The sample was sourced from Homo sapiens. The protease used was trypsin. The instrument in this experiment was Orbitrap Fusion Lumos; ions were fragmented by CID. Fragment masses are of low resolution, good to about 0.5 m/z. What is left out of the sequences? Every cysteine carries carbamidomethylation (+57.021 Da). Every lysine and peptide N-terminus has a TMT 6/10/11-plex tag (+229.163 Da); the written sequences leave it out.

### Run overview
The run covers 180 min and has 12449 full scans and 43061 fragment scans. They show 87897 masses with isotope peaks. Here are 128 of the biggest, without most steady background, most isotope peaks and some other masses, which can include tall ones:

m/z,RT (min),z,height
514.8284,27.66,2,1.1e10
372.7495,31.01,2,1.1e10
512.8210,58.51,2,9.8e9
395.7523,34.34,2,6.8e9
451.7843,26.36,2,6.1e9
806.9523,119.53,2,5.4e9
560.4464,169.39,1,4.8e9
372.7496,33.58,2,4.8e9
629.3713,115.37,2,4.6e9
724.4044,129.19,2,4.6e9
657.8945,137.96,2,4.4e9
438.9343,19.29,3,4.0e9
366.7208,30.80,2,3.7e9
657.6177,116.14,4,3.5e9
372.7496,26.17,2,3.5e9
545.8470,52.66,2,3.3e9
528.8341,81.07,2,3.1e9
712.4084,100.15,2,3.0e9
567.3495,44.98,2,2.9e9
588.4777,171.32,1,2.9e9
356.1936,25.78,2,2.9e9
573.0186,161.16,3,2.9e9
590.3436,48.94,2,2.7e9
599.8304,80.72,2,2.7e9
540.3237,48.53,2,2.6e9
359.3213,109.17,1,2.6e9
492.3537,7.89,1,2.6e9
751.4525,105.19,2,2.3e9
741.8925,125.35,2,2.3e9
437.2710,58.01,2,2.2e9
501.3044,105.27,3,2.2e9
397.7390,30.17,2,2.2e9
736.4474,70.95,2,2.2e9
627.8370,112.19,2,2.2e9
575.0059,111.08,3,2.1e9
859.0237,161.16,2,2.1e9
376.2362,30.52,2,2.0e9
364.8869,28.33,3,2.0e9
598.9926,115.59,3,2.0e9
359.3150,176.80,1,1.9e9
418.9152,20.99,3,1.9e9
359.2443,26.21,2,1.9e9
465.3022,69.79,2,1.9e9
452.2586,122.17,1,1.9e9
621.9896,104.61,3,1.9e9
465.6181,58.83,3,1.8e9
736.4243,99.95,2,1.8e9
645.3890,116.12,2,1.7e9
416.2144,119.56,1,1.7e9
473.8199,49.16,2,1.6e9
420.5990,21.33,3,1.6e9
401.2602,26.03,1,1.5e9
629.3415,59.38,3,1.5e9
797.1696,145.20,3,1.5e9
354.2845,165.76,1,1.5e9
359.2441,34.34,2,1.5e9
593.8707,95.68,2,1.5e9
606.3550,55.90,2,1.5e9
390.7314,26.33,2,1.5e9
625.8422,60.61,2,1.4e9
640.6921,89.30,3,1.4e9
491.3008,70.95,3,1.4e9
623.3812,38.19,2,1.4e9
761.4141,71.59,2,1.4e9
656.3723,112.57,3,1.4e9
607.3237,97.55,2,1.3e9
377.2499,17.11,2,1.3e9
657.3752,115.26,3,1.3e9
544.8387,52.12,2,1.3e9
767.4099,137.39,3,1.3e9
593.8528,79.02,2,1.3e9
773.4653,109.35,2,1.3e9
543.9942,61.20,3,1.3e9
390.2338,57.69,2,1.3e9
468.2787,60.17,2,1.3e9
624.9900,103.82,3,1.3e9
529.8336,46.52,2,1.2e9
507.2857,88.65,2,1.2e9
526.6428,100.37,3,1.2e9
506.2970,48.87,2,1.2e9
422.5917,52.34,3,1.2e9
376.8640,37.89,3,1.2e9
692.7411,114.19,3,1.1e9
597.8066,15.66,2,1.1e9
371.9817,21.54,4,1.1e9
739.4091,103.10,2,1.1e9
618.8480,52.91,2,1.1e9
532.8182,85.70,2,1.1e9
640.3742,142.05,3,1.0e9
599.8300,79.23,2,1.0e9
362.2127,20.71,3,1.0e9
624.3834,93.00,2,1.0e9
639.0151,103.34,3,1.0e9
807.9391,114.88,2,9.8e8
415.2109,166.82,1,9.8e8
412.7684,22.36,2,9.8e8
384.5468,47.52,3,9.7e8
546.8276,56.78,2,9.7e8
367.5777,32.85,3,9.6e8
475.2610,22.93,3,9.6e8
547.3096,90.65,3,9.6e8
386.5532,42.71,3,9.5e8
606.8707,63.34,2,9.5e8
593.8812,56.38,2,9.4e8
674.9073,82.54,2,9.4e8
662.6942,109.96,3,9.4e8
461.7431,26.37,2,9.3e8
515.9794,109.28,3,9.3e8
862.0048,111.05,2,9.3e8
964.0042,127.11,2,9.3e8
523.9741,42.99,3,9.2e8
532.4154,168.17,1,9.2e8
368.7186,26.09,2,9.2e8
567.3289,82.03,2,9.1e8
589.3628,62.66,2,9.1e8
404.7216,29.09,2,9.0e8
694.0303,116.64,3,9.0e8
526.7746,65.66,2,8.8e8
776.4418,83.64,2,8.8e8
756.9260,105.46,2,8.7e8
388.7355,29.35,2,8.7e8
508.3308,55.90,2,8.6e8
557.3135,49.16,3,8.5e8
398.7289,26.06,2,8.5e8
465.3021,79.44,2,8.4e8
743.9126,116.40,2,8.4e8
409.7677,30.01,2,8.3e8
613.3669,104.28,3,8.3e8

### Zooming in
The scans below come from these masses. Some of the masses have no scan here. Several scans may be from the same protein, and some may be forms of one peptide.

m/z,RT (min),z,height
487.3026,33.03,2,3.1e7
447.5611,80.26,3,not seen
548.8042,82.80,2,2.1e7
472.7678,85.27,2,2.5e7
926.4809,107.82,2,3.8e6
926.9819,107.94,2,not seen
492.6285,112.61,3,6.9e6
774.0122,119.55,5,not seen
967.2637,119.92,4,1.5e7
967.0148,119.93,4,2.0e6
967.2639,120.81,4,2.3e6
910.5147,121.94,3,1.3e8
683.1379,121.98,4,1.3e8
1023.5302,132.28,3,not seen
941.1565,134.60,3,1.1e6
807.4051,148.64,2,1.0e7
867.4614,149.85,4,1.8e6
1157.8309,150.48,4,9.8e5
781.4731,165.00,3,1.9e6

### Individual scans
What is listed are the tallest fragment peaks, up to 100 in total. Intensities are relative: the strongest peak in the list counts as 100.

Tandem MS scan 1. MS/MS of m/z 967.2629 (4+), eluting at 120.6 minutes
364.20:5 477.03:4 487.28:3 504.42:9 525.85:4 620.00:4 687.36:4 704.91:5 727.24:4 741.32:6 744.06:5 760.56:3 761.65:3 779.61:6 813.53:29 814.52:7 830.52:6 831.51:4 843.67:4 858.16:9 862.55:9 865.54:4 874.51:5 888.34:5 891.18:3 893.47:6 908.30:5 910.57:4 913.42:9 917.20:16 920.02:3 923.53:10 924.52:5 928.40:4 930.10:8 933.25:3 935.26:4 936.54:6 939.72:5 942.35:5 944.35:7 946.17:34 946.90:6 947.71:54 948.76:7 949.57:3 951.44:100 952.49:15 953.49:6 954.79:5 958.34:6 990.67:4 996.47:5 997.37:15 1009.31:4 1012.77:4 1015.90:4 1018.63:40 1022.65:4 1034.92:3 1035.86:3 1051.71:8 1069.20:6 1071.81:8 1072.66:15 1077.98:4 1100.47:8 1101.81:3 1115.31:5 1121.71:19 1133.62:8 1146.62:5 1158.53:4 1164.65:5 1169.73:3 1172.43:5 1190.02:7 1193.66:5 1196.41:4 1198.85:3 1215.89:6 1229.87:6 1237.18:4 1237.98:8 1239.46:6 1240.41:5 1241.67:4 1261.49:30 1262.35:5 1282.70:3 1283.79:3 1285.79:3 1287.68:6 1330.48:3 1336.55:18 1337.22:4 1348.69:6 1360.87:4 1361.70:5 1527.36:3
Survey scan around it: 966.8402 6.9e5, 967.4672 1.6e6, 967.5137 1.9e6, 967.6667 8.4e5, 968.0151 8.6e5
Peaks accounted for: 504.42 = y_2; 813.53 = y_5; 814.52 = y_5 M+1; 862.55 = b_11²⁺; 1018.63 = b_21³⁺; 1121.71 = b_24³⁺; 1133.62 = b_16²⁺
Best hit: AM(ox)EEMN(deam)GKDLEGENIEIVFAKPPDQK - weak, 55%; or AMEEM(ox)N(deam)GKDLEGENIEIVFAKPPDQK - very weak, 35%
From: Heterogeneous nuclear ribonucleoprotein Q (SYNCRIP, O60506)

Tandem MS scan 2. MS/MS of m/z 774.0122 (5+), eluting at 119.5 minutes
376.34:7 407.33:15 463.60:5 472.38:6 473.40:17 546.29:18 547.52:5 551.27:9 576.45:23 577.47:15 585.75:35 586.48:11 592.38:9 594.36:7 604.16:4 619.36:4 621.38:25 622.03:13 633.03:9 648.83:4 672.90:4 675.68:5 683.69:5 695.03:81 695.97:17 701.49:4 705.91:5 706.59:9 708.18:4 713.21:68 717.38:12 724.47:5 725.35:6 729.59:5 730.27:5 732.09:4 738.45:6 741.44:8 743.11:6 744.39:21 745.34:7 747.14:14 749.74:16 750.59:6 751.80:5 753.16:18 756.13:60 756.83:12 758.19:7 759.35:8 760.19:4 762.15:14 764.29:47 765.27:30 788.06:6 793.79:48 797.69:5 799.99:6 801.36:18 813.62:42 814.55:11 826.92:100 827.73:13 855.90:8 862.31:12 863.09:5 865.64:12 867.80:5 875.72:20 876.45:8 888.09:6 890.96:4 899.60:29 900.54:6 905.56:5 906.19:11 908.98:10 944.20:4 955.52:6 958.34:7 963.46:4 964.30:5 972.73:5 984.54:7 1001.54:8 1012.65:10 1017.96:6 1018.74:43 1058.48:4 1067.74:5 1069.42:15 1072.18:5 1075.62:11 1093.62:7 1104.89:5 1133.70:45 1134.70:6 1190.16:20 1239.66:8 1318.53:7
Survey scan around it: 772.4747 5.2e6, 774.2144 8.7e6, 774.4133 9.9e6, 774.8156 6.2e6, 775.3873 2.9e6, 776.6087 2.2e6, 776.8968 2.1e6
Peaks accounted for: 376.34 = y_1; 407.33 = y_5²⁺; 585.75 = y_6²⁺; 619.36 = y_3; 621.38 = y_7²⁺; 695.03 = y_8²⁺; 741.44 = b_9²⁺; 813.62 = y_5; 814.55 = y_5 M+1; 865.64 = y_11²⁺; 955.52 = b_13²⁺; 1012.65 = b_14²⁺; 1018.74 = b_21³⁺; 1069.42 = b_15²⁺; 1072.18 = y_15²⁺; 1133.70 = b_16²⁺; 1190.16 = b_17²⁺; 1239.66 = b_18²⁺
Best hit: AM(ox)EEMN(deam)GKDLEGENIEIVFAKPPDQK - moderate, 75%; or AMEEM(ox)N(deam)GKDLEGENIEIVFAKPPDQK - very weak, 15%
From: Heterogeneous nuclear ribonucleoprotein Q (SYNCRIP, O60506)

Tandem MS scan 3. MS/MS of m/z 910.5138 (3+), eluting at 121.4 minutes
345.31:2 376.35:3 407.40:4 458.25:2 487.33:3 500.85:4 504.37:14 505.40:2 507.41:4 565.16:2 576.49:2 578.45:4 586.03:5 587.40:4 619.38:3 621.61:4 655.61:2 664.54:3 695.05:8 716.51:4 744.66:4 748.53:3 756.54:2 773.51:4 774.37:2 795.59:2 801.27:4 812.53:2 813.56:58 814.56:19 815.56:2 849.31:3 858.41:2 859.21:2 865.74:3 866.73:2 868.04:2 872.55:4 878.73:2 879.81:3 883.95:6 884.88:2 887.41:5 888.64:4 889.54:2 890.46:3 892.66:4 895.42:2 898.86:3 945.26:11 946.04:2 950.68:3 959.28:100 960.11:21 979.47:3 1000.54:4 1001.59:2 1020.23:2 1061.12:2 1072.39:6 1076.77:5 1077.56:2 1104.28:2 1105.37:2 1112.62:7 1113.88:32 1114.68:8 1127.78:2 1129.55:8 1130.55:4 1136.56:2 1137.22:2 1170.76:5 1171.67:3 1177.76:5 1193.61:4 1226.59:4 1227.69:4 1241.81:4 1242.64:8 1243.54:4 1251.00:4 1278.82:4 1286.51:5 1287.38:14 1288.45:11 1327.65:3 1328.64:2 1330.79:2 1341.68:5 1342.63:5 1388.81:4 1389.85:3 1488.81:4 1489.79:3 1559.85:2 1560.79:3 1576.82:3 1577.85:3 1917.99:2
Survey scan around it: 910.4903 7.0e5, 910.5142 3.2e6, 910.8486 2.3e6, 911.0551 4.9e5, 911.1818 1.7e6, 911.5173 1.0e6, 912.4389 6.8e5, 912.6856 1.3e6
Peaks accounted for: 345.31 = b_1; 376.35 = y_1; 458.25 = b_2; 487.33 = y_2-NH3; 504.37 = y_2; 505.40 = y_2 M+1; 587.40 = b_3; 619.38 = y_3; 695.05 = y_8²⁺; 716.51 = y_4; 773.51 = b_5; 774.37 = b_5 M+1; 813.56 = y_5; 814.56 = y_5 M+1; 865.74 = y_11²⁺; 887.41 = b_6; 959.28 = b_13²⁺; 1000.54 = b_7; 1001.59 = b_7 M+1; 1112.62 = b_8-NH3; 1113.88 = b_16²⁺; 1129.55 = b_8; 1130.55 = b_8 M+1; 1136.56 = y_16²⁺; 1170.76 = y_6; 1171.67 = y_6 M+1; 1177.76 = b_17²⁺; 1241.81 = y_7; 1242.64 = b_9; 1243.54 = b_9 M+1; 1341.68 = b_10; 1342.63 = b_10 M+1; 1388.81 = y_8; 1389.85 = y_8 M+1; 1488.81 = b_11; 1489.79 = b_11 M+1; 1559.85 = b_12
Best hit: DLEGENIEIVFAKPPDQK - very strong, 99%
From: Heterogeneous nuclear ribonucleoprotein Q (SYNCRIP, O60506)

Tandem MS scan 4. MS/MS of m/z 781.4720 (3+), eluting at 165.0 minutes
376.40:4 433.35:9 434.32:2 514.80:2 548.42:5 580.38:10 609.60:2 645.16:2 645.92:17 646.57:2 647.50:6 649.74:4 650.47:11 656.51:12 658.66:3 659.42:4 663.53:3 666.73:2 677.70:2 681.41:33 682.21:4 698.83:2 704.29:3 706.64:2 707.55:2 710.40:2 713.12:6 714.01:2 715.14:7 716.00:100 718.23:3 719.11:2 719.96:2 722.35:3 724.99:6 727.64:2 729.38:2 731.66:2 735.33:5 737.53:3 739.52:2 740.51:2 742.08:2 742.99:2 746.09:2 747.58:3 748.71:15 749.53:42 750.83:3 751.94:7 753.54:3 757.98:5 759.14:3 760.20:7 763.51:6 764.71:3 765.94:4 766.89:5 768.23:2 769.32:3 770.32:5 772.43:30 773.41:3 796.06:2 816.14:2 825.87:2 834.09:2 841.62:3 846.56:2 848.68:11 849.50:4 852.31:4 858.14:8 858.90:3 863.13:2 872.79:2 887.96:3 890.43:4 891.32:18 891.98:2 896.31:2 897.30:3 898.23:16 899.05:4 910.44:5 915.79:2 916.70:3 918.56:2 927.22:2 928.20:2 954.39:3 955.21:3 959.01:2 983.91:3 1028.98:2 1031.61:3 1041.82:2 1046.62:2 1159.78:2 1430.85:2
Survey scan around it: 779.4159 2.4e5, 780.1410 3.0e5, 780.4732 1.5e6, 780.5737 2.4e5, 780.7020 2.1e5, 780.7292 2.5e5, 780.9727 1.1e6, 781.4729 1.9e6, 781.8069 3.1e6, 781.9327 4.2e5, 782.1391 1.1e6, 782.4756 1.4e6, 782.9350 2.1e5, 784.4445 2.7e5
Peaks accounted for: 376.40 = y_1; 433.35 = y_2; 434.32 = y_2 M+1; 548.42 = y_3; 656.51 = b_11²⁺; 753.54 = b_5-NH3; 848.68 = b_15²⁺; 898.23 = b_16²⁺; 918.56 = y_7; 1031.61 = y_8
Best hit: INLSLSALGNVISALVDGK - strong, 90%
From: Kinesin-like protein KIF3B (KIF3B, O15066)

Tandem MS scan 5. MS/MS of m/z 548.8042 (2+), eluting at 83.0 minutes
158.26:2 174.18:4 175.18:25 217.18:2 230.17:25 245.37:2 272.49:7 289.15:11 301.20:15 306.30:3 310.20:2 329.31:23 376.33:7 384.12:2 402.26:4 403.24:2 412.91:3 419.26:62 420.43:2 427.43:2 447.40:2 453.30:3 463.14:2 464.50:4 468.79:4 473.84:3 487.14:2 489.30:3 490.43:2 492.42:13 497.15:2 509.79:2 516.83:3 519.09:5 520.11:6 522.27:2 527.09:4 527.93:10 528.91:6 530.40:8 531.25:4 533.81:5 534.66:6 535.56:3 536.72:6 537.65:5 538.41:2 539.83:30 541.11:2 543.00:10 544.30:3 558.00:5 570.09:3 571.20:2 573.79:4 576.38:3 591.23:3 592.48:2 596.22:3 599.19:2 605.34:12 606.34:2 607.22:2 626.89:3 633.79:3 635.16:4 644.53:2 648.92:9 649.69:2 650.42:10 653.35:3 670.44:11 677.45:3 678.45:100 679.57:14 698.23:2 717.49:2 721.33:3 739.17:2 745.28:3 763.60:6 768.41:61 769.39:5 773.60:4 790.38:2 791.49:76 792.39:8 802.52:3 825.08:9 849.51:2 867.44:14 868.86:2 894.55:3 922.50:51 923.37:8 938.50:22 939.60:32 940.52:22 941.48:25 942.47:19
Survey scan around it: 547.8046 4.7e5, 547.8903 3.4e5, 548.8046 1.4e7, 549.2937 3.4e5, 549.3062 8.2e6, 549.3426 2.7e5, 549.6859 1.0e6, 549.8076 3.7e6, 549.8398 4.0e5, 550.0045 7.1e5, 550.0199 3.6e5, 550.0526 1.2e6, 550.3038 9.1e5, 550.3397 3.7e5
Peaks accounted for: 175.18 = y_1; 289.15 = y_2-NH3; 301.20 = a_1; 306.30 = y_2; 329.31 = b_1; 402.26 = y_3-NH3; 419.26 = y_3; 420.43 = y_3 M+1; 492.42 = b_2; 530.40 = y_4-H2O; 539.83 = parent-H2O²⁺; 605.34 = y_5; 606.34 = y_5 M+1; 650.42 = a_4; 678.45 = b_4; 679.57 = b_4 M+1; 768.41 = y_6; 769.39 = y_6 M+1; 791.49 = b_5; 792.39 = b_5 M+1; 922.50 = b_6; 923.37 = b_6 M+1
Best hit: VYGELMR - strong, 95%
From: Formin-binding protein 1-like (FNBP1L, Q5T0N5)

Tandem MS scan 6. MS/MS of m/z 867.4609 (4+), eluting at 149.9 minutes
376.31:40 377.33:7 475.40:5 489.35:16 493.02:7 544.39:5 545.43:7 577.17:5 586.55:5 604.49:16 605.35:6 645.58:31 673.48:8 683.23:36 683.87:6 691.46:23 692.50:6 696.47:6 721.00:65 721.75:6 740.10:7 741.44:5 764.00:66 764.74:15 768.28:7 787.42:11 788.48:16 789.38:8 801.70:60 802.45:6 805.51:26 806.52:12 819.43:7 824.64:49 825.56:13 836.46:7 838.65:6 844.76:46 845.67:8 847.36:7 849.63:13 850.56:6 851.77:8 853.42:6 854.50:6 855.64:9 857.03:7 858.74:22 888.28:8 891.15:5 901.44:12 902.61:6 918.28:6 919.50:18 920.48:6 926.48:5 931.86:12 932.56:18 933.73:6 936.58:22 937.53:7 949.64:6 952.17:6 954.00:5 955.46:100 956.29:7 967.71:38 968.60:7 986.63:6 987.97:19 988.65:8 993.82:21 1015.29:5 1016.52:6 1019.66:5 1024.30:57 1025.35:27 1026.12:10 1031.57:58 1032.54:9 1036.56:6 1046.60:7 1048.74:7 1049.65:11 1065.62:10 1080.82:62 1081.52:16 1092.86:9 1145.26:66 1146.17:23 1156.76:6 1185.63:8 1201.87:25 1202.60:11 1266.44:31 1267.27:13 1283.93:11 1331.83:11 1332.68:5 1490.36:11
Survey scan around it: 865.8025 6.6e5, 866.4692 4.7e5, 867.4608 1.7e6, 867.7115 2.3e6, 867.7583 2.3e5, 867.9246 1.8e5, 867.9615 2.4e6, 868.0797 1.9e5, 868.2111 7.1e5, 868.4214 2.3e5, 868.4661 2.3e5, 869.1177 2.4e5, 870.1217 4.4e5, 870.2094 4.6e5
Peaks accounted for: 376.31 = y_1; 377.33 = y_1 M+1; 489.35 = y_2; 604.49 = y_3; 605.35 = y_3 M+1; 673.48 = y_4-H2O; 691.46 = y_4; 692.50 = y_4 M+1; 787.42 = y_5-H2O; 788.48 = y_5-NH3; 789.38 = y_5-NH3 M+1; 805.51 = y_5; 806.52 = y_5 M+1; 824.64 = b_11²⁺; 919.50 = y_6-NH3; 920.48 = y_6-NH3 M+1; 931.86 = b_13²⁺; 936.58 = y_6; 937.53 = y_6 M+1; 1024.30 = b_15²⁺; 1065.62 = y_7; 1080.82 = b_16²⁺; 1145.26 = b_17²⁺; 1201.87 = b_18²⁺; 1266.44 = b_19²⁺; 1331.83 = b_20²⁺
Best hit: GEKPDEFESGISQALLELEMNSDLK - very strong, 99%
From: Small ribosomal subunit protein eS7 (RPS7, P62081)

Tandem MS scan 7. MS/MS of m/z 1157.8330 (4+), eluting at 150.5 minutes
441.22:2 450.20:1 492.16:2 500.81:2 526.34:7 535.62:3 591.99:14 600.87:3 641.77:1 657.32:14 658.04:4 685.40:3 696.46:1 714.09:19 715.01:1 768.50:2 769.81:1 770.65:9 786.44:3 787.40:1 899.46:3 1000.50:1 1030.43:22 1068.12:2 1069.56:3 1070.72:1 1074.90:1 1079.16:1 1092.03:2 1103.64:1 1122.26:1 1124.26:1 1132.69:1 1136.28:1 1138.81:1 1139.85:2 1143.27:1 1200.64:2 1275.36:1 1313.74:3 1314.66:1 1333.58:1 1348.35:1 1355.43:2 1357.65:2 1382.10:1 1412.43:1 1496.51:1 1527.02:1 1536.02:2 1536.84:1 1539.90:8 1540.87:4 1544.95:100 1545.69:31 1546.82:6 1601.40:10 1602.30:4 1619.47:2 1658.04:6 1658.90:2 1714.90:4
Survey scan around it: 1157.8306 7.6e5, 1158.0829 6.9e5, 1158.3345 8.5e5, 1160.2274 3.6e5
Peaks accounted for: 526.34 = y_7²⁺; 591.99 = b_9-H2O²⁺; 600.87 = b_9²⁺; 657.32 = a_4; 685.40 = b_4; 714.09 = b_11²⁺; 768.50 = b_5-H2O; 770.65 = b_12²⁺; 786.44 = b_5; 787.40 = b_5 M+1; 899.46 = b_6; 1030.43 = y_24³⁺; 1069.56 = b_8-H2O; 1070.72 = b_8-H2O M+1; 1313.74 = b_10; 1314.66 = b_10 M+1; 1539.90 = b_12; 1540.87 = b_12 M+1; 1544.95 = y_24²⁺; 1545.69 = b_25-H2O²⁺; 1601.40 = y_25²⁺; 1619.47 = b_26²⁺; 1658.04 = y_26²⁺
Best hit: DPQDTITSLILLPPDILDNREDDCEEPIEDMQLTSK with an M+1 precursor - strong, 90%
From: Dual E2 ubiquitin-conjugating enzyme/E3 ubiquitin-protein ligase BIRC6 (BIRC6, Q9NR09)

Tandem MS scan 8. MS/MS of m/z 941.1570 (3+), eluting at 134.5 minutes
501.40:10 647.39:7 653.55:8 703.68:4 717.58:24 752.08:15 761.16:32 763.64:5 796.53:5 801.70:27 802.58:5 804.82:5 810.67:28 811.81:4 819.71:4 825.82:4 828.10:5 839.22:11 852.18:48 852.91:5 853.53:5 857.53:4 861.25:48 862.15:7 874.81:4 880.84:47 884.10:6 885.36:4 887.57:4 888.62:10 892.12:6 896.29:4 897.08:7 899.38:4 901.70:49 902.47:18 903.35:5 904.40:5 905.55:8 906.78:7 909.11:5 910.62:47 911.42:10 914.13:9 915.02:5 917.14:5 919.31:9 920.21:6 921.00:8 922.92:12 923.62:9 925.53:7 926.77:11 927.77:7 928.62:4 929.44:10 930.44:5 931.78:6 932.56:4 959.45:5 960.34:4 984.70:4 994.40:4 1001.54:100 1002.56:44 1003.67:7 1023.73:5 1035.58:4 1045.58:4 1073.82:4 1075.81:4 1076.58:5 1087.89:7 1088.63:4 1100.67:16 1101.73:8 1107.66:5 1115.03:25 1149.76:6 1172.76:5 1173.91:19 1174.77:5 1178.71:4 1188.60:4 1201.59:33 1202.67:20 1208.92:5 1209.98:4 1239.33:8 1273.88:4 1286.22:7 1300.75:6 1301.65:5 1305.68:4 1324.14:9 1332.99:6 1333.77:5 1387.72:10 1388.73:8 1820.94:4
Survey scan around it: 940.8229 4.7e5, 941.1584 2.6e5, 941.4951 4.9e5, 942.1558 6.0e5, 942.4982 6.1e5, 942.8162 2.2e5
Peaks accounted for: 501.40 = b_2; 647.39 = y_5; 717.58 = b_9²⁺; 752.08 = b_10-H2O²⁺; 761.16 = b_10²⁺; 801.70 = b_11-H2O²⁺; 810.67 = b_11²⁺; 852.18 = b_12-H2O²⁺; 861.25 = b_12²⁺; 901.70 = b_13-H2O²⁺; 904.40 = y_7; 910.62 = b_13²⁺; 1001.54 = y_8; 1002.56 = y_8 M+1; 1076.58 = b_6; 1100.67 = y_9; 1101.73 = y_9 M+1; 1201.59 = y_10; 1202.67 = y_10 M+1; 1300.75 = y_11; 1301.65 = y_11 M+1; 1305.68 = b_8; 1324.14 = b_20²⁺; 1387.72 = y_12; 1388.73 = y_12 M+1
Best hit: DRLEFWTQQSVTVPQELEMVR with an M+1 precursor - strong, 85%; or DRLEFWTQQ(deam)SVTVPQELEMVR - very weak, 10%
From: Nesprin-1 (SYNE1, Q8NF91)

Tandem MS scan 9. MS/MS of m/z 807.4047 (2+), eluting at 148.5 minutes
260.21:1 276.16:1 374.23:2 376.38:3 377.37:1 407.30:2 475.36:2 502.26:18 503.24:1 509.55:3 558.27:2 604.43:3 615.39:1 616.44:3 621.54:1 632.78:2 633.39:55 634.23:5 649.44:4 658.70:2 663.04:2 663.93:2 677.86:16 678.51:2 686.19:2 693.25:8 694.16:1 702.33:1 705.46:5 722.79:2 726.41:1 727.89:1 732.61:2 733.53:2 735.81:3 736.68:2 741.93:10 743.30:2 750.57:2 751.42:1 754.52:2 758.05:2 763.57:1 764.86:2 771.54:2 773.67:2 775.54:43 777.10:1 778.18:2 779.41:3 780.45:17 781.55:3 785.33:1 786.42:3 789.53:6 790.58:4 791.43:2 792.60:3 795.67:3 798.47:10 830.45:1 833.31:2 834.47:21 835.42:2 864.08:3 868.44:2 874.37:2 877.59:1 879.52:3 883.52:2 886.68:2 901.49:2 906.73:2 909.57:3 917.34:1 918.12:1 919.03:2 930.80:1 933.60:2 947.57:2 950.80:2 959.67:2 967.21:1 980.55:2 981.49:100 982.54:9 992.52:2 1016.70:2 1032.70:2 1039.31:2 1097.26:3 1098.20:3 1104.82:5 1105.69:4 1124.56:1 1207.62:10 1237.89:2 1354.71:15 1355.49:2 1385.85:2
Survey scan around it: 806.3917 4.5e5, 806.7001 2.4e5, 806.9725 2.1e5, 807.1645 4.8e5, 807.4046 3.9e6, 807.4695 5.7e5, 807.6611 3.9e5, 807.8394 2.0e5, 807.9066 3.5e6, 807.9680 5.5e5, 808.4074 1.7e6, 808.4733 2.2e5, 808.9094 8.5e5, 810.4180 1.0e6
Peaks accounted for: 616.44 = y_5-NH3; 633.39 = y_5; 634.23 = y_5 M+1; 705.46 = b_4; 780.45 = y_6; 781.55 = y_6 M+1; 798.47 = parent-H2O²⁺; 834.47 = b_5; 835.42 = b_5 M+1; 909.57 = y_7; 981.49 = b_6; 982.54 = b_6 M+1; 1207.62 = b_8; 1354.71 = b_9
Best hit: DVNFEFPEFQL - very strong, 99%
From: Small ribosomal subunit protein eS7 (RPS7, P62081)

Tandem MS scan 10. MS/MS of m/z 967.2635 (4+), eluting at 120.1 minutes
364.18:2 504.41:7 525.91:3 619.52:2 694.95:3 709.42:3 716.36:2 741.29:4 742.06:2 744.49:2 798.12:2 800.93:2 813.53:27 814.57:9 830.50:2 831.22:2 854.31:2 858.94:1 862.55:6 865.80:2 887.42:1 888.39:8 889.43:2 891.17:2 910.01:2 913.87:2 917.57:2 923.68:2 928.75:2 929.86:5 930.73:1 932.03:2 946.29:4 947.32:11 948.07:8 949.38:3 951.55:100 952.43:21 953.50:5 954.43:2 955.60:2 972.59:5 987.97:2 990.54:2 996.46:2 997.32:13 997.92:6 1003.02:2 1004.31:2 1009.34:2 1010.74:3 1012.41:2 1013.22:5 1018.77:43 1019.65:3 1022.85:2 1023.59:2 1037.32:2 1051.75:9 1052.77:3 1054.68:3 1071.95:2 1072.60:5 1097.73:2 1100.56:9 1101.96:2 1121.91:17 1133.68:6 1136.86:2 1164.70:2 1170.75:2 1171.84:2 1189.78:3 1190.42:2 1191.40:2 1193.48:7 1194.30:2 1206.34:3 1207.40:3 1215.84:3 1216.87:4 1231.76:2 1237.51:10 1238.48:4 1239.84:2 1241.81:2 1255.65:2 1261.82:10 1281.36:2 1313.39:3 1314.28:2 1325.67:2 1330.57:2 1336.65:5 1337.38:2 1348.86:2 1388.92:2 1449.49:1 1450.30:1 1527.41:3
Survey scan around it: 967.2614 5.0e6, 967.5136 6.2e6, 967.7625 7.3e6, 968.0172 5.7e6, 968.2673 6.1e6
Compared with scan 3, this peptide measures about 1136.51 Da heavier. Recurring here: that scan's y_2, y_3, y_5, y_6 and y_8. Shifted by that mass, divided by the ion's charge: that scan's b_13²⁺ to 1527.41 (b_21²⁺ here).
Peaks accounted for: 504.41 = y_2; 619.52 = y_3; 813.53 = y_5; 814.57 = y_5 M+1; 947.32 = b_13-NH3²⁺ or y_19-H2O³⁺; 955.60 = b_13²⁺; 1009.34 = b_7; 1018.77 = b_21³⁺; 1121.91 = b_24³⁺; 1133.68 = b_16²⁺; 1170.75 = y_6; 1171.84 = y_6 M+1; 1193.48 = y_17²⁺; 1239.84 = b_18²⁺; 1313.39 = b_19²⁺; 1388.92 = y_8; 1527.41 = b_21²⁺
Best hit: AM(ox)EEMN(deam)GKDLEGENIEIVFAKPPDQK - weak, 60%; or AMEEM(ox)N(deam)GKDLEGENIEIVFAKPPDQK - very weak, 35%
From: Heterogeneous nuclear ribonucleoprotein Q (SYNCRIP, O60506)

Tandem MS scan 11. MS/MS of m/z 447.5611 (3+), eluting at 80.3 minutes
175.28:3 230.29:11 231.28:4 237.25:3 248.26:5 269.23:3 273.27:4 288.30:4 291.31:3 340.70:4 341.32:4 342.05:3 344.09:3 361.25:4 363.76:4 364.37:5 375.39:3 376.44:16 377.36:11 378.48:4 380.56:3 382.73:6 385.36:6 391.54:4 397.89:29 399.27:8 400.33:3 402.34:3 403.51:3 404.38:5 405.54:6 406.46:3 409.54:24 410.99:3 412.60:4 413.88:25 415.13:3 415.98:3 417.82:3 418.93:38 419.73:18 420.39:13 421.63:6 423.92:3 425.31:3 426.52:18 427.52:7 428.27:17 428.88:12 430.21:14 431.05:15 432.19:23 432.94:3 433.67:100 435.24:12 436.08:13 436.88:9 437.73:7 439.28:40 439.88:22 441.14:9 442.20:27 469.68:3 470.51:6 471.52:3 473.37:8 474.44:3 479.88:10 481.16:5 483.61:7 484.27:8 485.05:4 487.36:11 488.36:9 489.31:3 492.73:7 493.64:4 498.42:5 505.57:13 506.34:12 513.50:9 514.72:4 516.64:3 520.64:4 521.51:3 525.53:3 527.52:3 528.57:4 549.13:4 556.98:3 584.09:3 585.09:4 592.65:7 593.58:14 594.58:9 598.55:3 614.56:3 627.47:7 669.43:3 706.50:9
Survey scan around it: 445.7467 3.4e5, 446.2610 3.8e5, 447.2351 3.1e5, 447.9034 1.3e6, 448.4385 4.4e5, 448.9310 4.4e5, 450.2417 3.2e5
Peaks accounted for: none
Best hit: no reliable match

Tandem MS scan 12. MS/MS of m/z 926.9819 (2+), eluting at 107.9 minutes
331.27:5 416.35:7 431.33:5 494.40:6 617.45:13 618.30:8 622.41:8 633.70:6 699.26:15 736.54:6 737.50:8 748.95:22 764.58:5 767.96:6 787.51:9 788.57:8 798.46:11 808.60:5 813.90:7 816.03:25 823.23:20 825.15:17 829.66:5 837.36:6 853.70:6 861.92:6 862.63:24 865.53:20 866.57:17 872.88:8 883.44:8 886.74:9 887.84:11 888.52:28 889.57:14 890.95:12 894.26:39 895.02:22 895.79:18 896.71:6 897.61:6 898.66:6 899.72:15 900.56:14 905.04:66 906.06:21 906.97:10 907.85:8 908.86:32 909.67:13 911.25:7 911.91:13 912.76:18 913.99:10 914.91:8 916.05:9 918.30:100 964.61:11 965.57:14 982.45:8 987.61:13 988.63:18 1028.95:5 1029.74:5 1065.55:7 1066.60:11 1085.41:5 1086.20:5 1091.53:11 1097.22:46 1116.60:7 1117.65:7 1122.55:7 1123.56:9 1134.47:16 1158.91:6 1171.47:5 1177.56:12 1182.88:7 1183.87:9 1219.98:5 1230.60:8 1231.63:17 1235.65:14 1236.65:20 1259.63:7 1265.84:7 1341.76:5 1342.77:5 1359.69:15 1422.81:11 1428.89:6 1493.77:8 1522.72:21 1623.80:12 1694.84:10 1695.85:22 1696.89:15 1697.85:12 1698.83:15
Peaks accounted for: 331.27 = b_1; 431.33 = y_4; 617.45 = y_5; 622.41 = b_3; 736.54 = b_4; 787.51 = y_7; 837.36 = a_5; 865.53 = b_5; 888.52 = y_8; 889.57 = y_8 M+1; 918.30 = parent-NH3²⁺; 964.61 = b_6; 987.61 = y_9; 1065.55 = b_7; 1116.60 = y_10; 1122.55 = b_8; 1230.60 = y_11; 1235.65 = b_9; 1341.76 = y_12-NH3; 1342.77 = y_12-NH3 M+1
Best hit: TYQNEVTGLWAQGR with an M+1 precursor - weak, 55%; or TYQN(deam)EVTGLWAQGR - weak, 45%
From: Nesprin-1 (SYNE1, Q8NF91)

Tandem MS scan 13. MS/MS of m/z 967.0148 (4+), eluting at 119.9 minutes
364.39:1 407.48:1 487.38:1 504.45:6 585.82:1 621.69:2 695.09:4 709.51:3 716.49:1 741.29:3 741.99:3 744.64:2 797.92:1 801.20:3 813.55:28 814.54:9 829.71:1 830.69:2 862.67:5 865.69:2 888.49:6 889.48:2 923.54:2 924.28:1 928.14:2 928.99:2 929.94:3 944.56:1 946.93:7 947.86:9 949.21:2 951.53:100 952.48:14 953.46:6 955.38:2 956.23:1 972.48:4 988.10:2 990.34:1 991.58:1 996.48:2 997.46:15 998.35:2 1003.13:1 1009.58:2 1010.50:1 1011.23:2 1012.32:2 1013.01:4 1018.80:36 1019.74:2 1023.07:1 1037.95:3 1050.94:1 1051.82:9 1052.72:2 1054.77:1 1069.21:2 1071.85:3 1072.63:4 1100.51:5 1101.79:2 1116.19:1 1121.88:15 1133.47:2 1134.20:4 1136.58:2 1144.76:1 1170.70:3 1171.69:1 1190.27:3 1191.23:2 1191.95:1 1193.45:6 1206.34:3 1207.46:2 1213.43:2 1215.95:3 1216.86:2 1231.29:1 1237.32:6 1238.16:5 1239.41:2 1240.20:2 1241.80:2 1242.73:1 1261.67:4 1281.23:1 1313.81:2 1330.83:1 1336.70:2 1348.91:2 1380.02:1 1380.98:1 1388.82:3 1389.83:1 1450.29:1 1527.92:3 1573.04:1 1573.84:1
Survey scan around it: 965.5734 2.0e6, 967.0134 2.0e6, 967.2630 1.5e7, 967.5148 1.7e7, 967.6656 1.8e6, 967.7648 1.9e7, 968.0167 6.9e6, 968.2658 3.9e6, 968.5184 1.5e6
Relative to scan 3, this peptide measures about 1135.51 Da heavier. The peaks in common include that scan's y_2, y_5, y_6, y_7, y_8, y_8²⁺ and y_11²⁺.
Peaks accounted for: 504.45 = y_2; 695.09 = y_8²⁺; 801.20 = y_10²⁺; 813.55 = y_5; 814.54 = y_5 M+1; 865.69 = y_11²⁺; 951.53 = b_6; 952.48 = b_6 M+1; 972.48 = y_20³⁺; 1170.70 = y_6; 1171.69 = y_6 M+1; 1193.45 = y_17²⁺; 1241.80 = y_7; 1242.73 = y_7 M+1; 1388.82 = y_8; 1389.83 = y_8 M+1
Best hit: AMEEM(ox)NGKDLEGENIEIVFAKPPDQK - weak, 50%; or AM(ox)EEMNGKDLEGENIEIVFAKPPDQK - weak, 45%
From: Heterogeneous nuclear ribonucleoprotein Q (SYNCRIP, O60506)

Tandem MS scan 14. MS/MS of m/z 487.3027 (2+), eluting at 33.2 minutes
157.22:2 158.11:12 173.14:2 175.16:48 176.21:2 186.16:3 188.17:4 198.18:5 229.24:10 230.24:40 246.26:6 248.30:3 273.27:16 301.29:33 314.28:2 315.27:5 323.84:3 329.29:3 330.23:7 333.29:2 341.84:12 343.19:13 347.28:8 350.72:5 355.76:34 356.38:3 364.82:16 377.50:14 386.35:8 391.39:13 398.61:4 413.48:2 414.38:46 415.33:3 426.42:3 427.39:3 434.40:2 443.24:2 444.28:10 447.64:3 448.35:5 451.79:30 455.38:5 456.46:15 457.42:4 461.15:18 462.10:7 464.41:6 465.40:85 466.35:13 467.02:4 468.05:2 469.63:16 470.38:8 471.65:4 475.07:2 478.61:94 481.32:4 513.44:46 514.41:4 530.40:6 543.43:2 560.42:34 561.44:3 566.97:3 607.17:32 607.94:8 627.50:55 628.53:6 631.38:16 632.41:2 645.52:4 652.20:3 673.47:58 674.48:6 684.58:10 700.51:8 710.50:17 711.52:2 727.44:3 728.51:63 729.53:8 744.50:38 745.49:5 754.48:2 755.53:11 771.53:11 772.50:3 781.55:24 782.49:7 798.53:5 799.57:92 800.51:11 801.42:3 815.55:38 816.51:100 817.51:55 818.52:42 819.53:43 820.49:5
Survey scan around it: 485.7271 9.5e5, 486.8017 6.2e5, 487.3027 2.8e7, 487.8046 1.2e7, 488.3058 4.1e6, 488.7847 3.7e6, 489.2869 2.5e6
Peaks accounted for: 157.22 = y_1-H2O; 158.11 = y_1-NH3; 175.16 = y_1; 229.24 = y_2-NH3; 246.26 = y_2; 273.27 = a_1; 301.29 = b_1; 329.29 = y_3-H2O; 330.23 = y_3-NH3; 347.28 = y_3; 386.35 = a_2; 414.38 = b_2; 415.33 = b_2 M+1; 444.28 = y_4-NH3; 478.61 = parent-H2O²⁺; 513.44 = b_3; 514.41 = b_3 M+1; 560.42 = y_5; 561.44 = y_5 M+1; 627.50 = b_4; 628.53 = b_4 M+1; 673.47 = y_6; 674.48 = y_6 M+1; 700.51 = a_5; 710.50 = b_5-H2O; 728.51 = b_5; 729.53 = b_5 M+1; 771.53 = a_6; 781.55 = b_6-H2O; 799.57 = b_6; 800.51 = b_6 M+1
Best hit: AIVNTAR - very strong, 99%
From: Dual E2 ubiquitin-conjugating enzyme/E3 ubiquitin-protein ligase BIRC6 (BIRC6, Q9NR09)

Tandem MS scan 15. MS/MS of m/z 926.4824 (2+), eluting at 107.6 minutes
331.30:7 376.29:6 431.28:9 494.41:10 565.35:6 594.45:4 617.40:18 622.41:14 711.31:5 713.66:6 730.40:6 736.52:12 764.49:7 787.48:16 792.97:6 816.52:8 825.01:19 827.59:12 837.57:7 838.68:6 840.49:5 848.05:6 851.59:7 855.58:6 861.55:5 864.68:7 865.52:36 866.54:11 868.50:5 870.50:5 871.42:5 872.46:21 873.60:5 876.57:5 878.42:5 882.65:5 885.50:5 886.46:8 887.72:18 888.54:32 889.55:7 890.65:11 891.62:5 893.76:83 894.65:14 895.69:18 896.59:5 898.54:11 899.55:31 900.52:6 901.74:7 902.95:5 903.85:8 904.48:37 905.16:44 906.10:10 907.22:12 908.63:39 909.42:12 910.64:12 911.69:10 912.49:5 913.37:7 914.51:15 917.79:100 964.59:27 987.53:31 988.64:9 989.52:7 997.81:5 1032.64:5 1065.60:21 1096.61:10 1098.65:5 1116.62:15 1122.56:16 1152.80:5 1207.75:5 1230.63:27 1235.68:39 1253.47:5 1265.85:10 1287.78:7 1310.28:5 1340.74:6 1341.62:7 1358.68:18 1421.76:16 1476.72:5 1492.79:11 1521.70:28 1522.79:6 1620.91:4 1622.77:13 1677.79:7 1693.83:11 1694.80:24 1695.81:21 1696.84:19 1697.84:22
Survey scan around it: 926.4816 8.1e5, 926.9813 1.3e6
Peaks accounted for: 331.30 = b_1; 431.28 = y_4; 494.41 = b_2 or y_9²⁺; 594.45 = a_3; 617.40 = y_5; 622.41 = b_3; 730.40 = y_6; 736.52 = b_4; 787.48 = y_7; 837.57 = a_5; 865.52 = b_5; 866.54 = b_5 M+1; 870.50 = y_8-H2O; 888.54 = y_8; 889.55 = y_8 M+1; 917.79 = parent-H2O²⁺; 964.59 = b_6; 987.53 = y_9; 988.64 = y_9 M+1; 1065.60 = b_7; 1098.65 = y_10-H2O; 1116.62 = y_10; 1122.56 = b_8; 1207.75 = a_9; 1230.63 = y_11; 1235.68 = b_9; 1340.74 = y_12-H2O; 1341.62 = y_12-NH3; 1358.68 = y_12; 1421.76 = b_10; 1492.79 = b_11; 1521.70 = y_13; 1522.79 = y_13 M+1; 1620.91 = b_12; 1677.79 = b_13
Best hit: TYQNEVTGLWAQGR - very strong, 99%
From: Nesprin-1 (SYNE1, Q8NF91)

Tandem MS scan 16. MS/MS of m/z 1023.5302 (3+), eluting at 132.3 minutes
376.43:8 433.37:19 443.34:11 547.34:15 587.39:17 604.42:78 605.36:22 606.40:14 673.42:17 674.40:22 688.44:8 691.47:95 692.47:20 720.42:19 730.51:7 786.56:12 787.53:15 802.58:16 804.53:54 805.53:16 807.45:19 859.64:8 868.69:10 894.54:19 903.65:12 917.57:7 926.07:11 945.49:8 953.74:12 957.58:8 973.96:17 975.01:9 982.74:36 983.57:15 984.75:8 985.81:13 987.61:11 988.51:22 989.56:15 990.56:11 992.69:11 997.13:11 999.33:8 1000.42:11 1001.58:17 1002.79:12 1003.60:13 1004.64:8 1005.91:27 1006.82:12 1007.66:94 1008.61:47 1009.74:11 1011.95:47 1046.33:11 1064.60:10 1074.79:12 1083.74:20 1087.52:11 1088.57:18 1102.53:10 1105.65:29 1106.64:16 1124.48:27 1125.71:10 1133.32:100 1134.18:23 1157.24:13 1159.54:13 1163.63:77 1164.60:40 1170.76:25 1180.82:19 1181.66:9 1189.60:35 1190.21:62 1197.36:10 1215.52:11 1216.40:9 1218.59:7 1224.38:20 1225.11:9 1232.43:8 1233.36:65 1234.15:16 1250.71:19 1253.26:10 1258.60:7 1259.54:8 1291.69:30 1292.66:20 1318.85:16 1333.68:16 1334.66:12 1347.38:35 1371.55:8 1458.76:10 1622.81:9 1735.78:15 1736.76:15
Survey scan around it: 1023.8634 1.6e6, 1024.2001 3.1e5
Peaks accounted for: 376.43 = y_1; 433.37 = y_2; 443.34 = b_2; 547.34 = y_3; 587.39 = y_4-NH3; 604.42 = y_4; 605.36 = y_4 M+1; 673.42 = y_5-H2O; 674.40 = y_5-NH3; 691.47 = y_5; 692.47 = y_5 M+1; 720.42 = b_4; 786.56 = y_6-H2O; 787.53 = y_6-NH3; 804.53 = y_6; 805.53 = y_6 M+1; 807.45 = b_5; 859.64 = b_14-H2O²⁺; 868.69 = b_14²⁺; 894.54 = b_6; 903.65 = y_7; 926.07 = b_15²⁺; 953.74 = y_16²⁺; 982.74 = b_16²⁺; 1001.58 = y_8-NH3; 1007.66 = b_7; 1008.61 = b_7 M+1; 1064.60 = b_8; 1074.79 = b_18-H2O²⁺; 1083.74 = b_18²⁺; 1088.57 = y_19²⁺ or y_9-NH3; 1105.65 = y_9; 1106.64 = y_9 M+1; 1133.32 = b_19²⁺; 1163.63 = b_9; 1164.60 = b_9 M+1; 1180.82 = b_20-H2O²⁺; 1189.60 = b_20²⁺; 1218.59 = y_10; 1232.43 = y_22²⁺; 1233.36 = b_21²⁺; 1291.69 = b_10; 1292.66 = b_10 M+1; 1318.85 = b_23²⁺; 1333.68 = y_11; 1334.66 = y_11 M+1; 1347.38 = b_24²⁺; 1622.81 = b_13
Best hit: NVYNSSIGVQSDEIDLSDVLSGNGK - very strong, 99%
From: Dual E2 ubiquitin-conjugating enzyme/E3 ubiquitin-protein ligase BIRC6 (BIRC6, Q9NR09)

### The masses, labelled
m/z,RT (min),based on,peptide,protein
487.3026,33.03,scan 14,AIVNTAR,BIRC6
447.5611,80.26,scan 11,unassigned,-
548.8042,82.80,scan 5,VYGELMR,FNBP1L
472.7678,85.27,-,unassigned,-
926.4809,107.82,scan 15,TYQNEVTGLWAQGR,SYNE1
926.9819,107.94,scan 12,TYQNEVTGLWAQGR with an M+1 precursor (uncertain),SYNE1
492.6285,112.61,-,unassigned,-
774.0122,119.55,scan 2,AM(ox)EEMN(deam)GKDLEGENIEIVFAKPPDQK (site uncertain),SYNCRIP
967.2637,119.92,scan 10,AM(ox)EEMN(deam)GKDLEGENIEIVFAKPPDQK (site uncertain),SYNCRIP
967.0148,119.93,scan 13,AMEEM(ox)NGKDLEGENIEIVFAKPPDQK (site uncertain),SYNCRIP
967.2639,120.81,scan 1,AM(ox)EEMN(deam)GKDLEGENIEIVFAKPPDQK (site uncertain),SYNCRIP
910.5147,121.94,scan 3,DLEGENIEIVFAKPPDQK,SYNCRIP
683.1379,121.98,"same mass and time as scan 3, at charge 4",DLEGENIEIVFAKPPDQK,SYNCRIP
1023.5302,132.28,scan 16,NVYNSSIGVQSDEIDLSDVLSGNGK,BIRC6
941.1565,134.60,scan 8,DRLEFWTQQSVTVPQELEMVR with an M+1 precursor,SYNE1
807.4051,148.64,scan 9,DVNFEFPEFQL,RPS7
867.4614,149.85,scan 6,GEKPDEFESGISQALLELEMNSDLK,RPS7
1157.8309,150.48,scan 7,DPQDTITSLILLPPDILDNREDDCEEPIEDMQLTSK with an M+1 precursor,BIRC6
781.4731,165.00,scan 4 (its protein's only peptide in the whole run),INLSLSALGNVISALVDGK,KIF3B (rests on one peptide)

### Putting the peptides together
- Scans 1, 2, 3, 10 and 13: 2 peptides of Heterogeneous nuclear ribonucleoprotein Q (SYNCRIP, O60506). These scans cover residues 387-412 of its 623 residues.
- Scans 6 and 9: 2 peptides of Small ribosomal subunit protein eS7 (RPS7, P62081). These scans cover residues 13-37 and 184-194 of its 194 residues.
- Scans 7, 14 and 16: 3 peptides of Dual E2 ubiquitin-conjugating enzyme/E3 ubiquitin-protein ligase BIRC6 (BIRC6, Q9NR09). These scans cover residues 851-886, 1519-1543 and 3117-3123 of its 4857 residues.
- Scans 8, 12 and 15: 2 peptides of Nesprin-1 (SYNE1, Q8NF91). These scans cover residues 4505-4518 and 6816-6836 of its 8797 residues.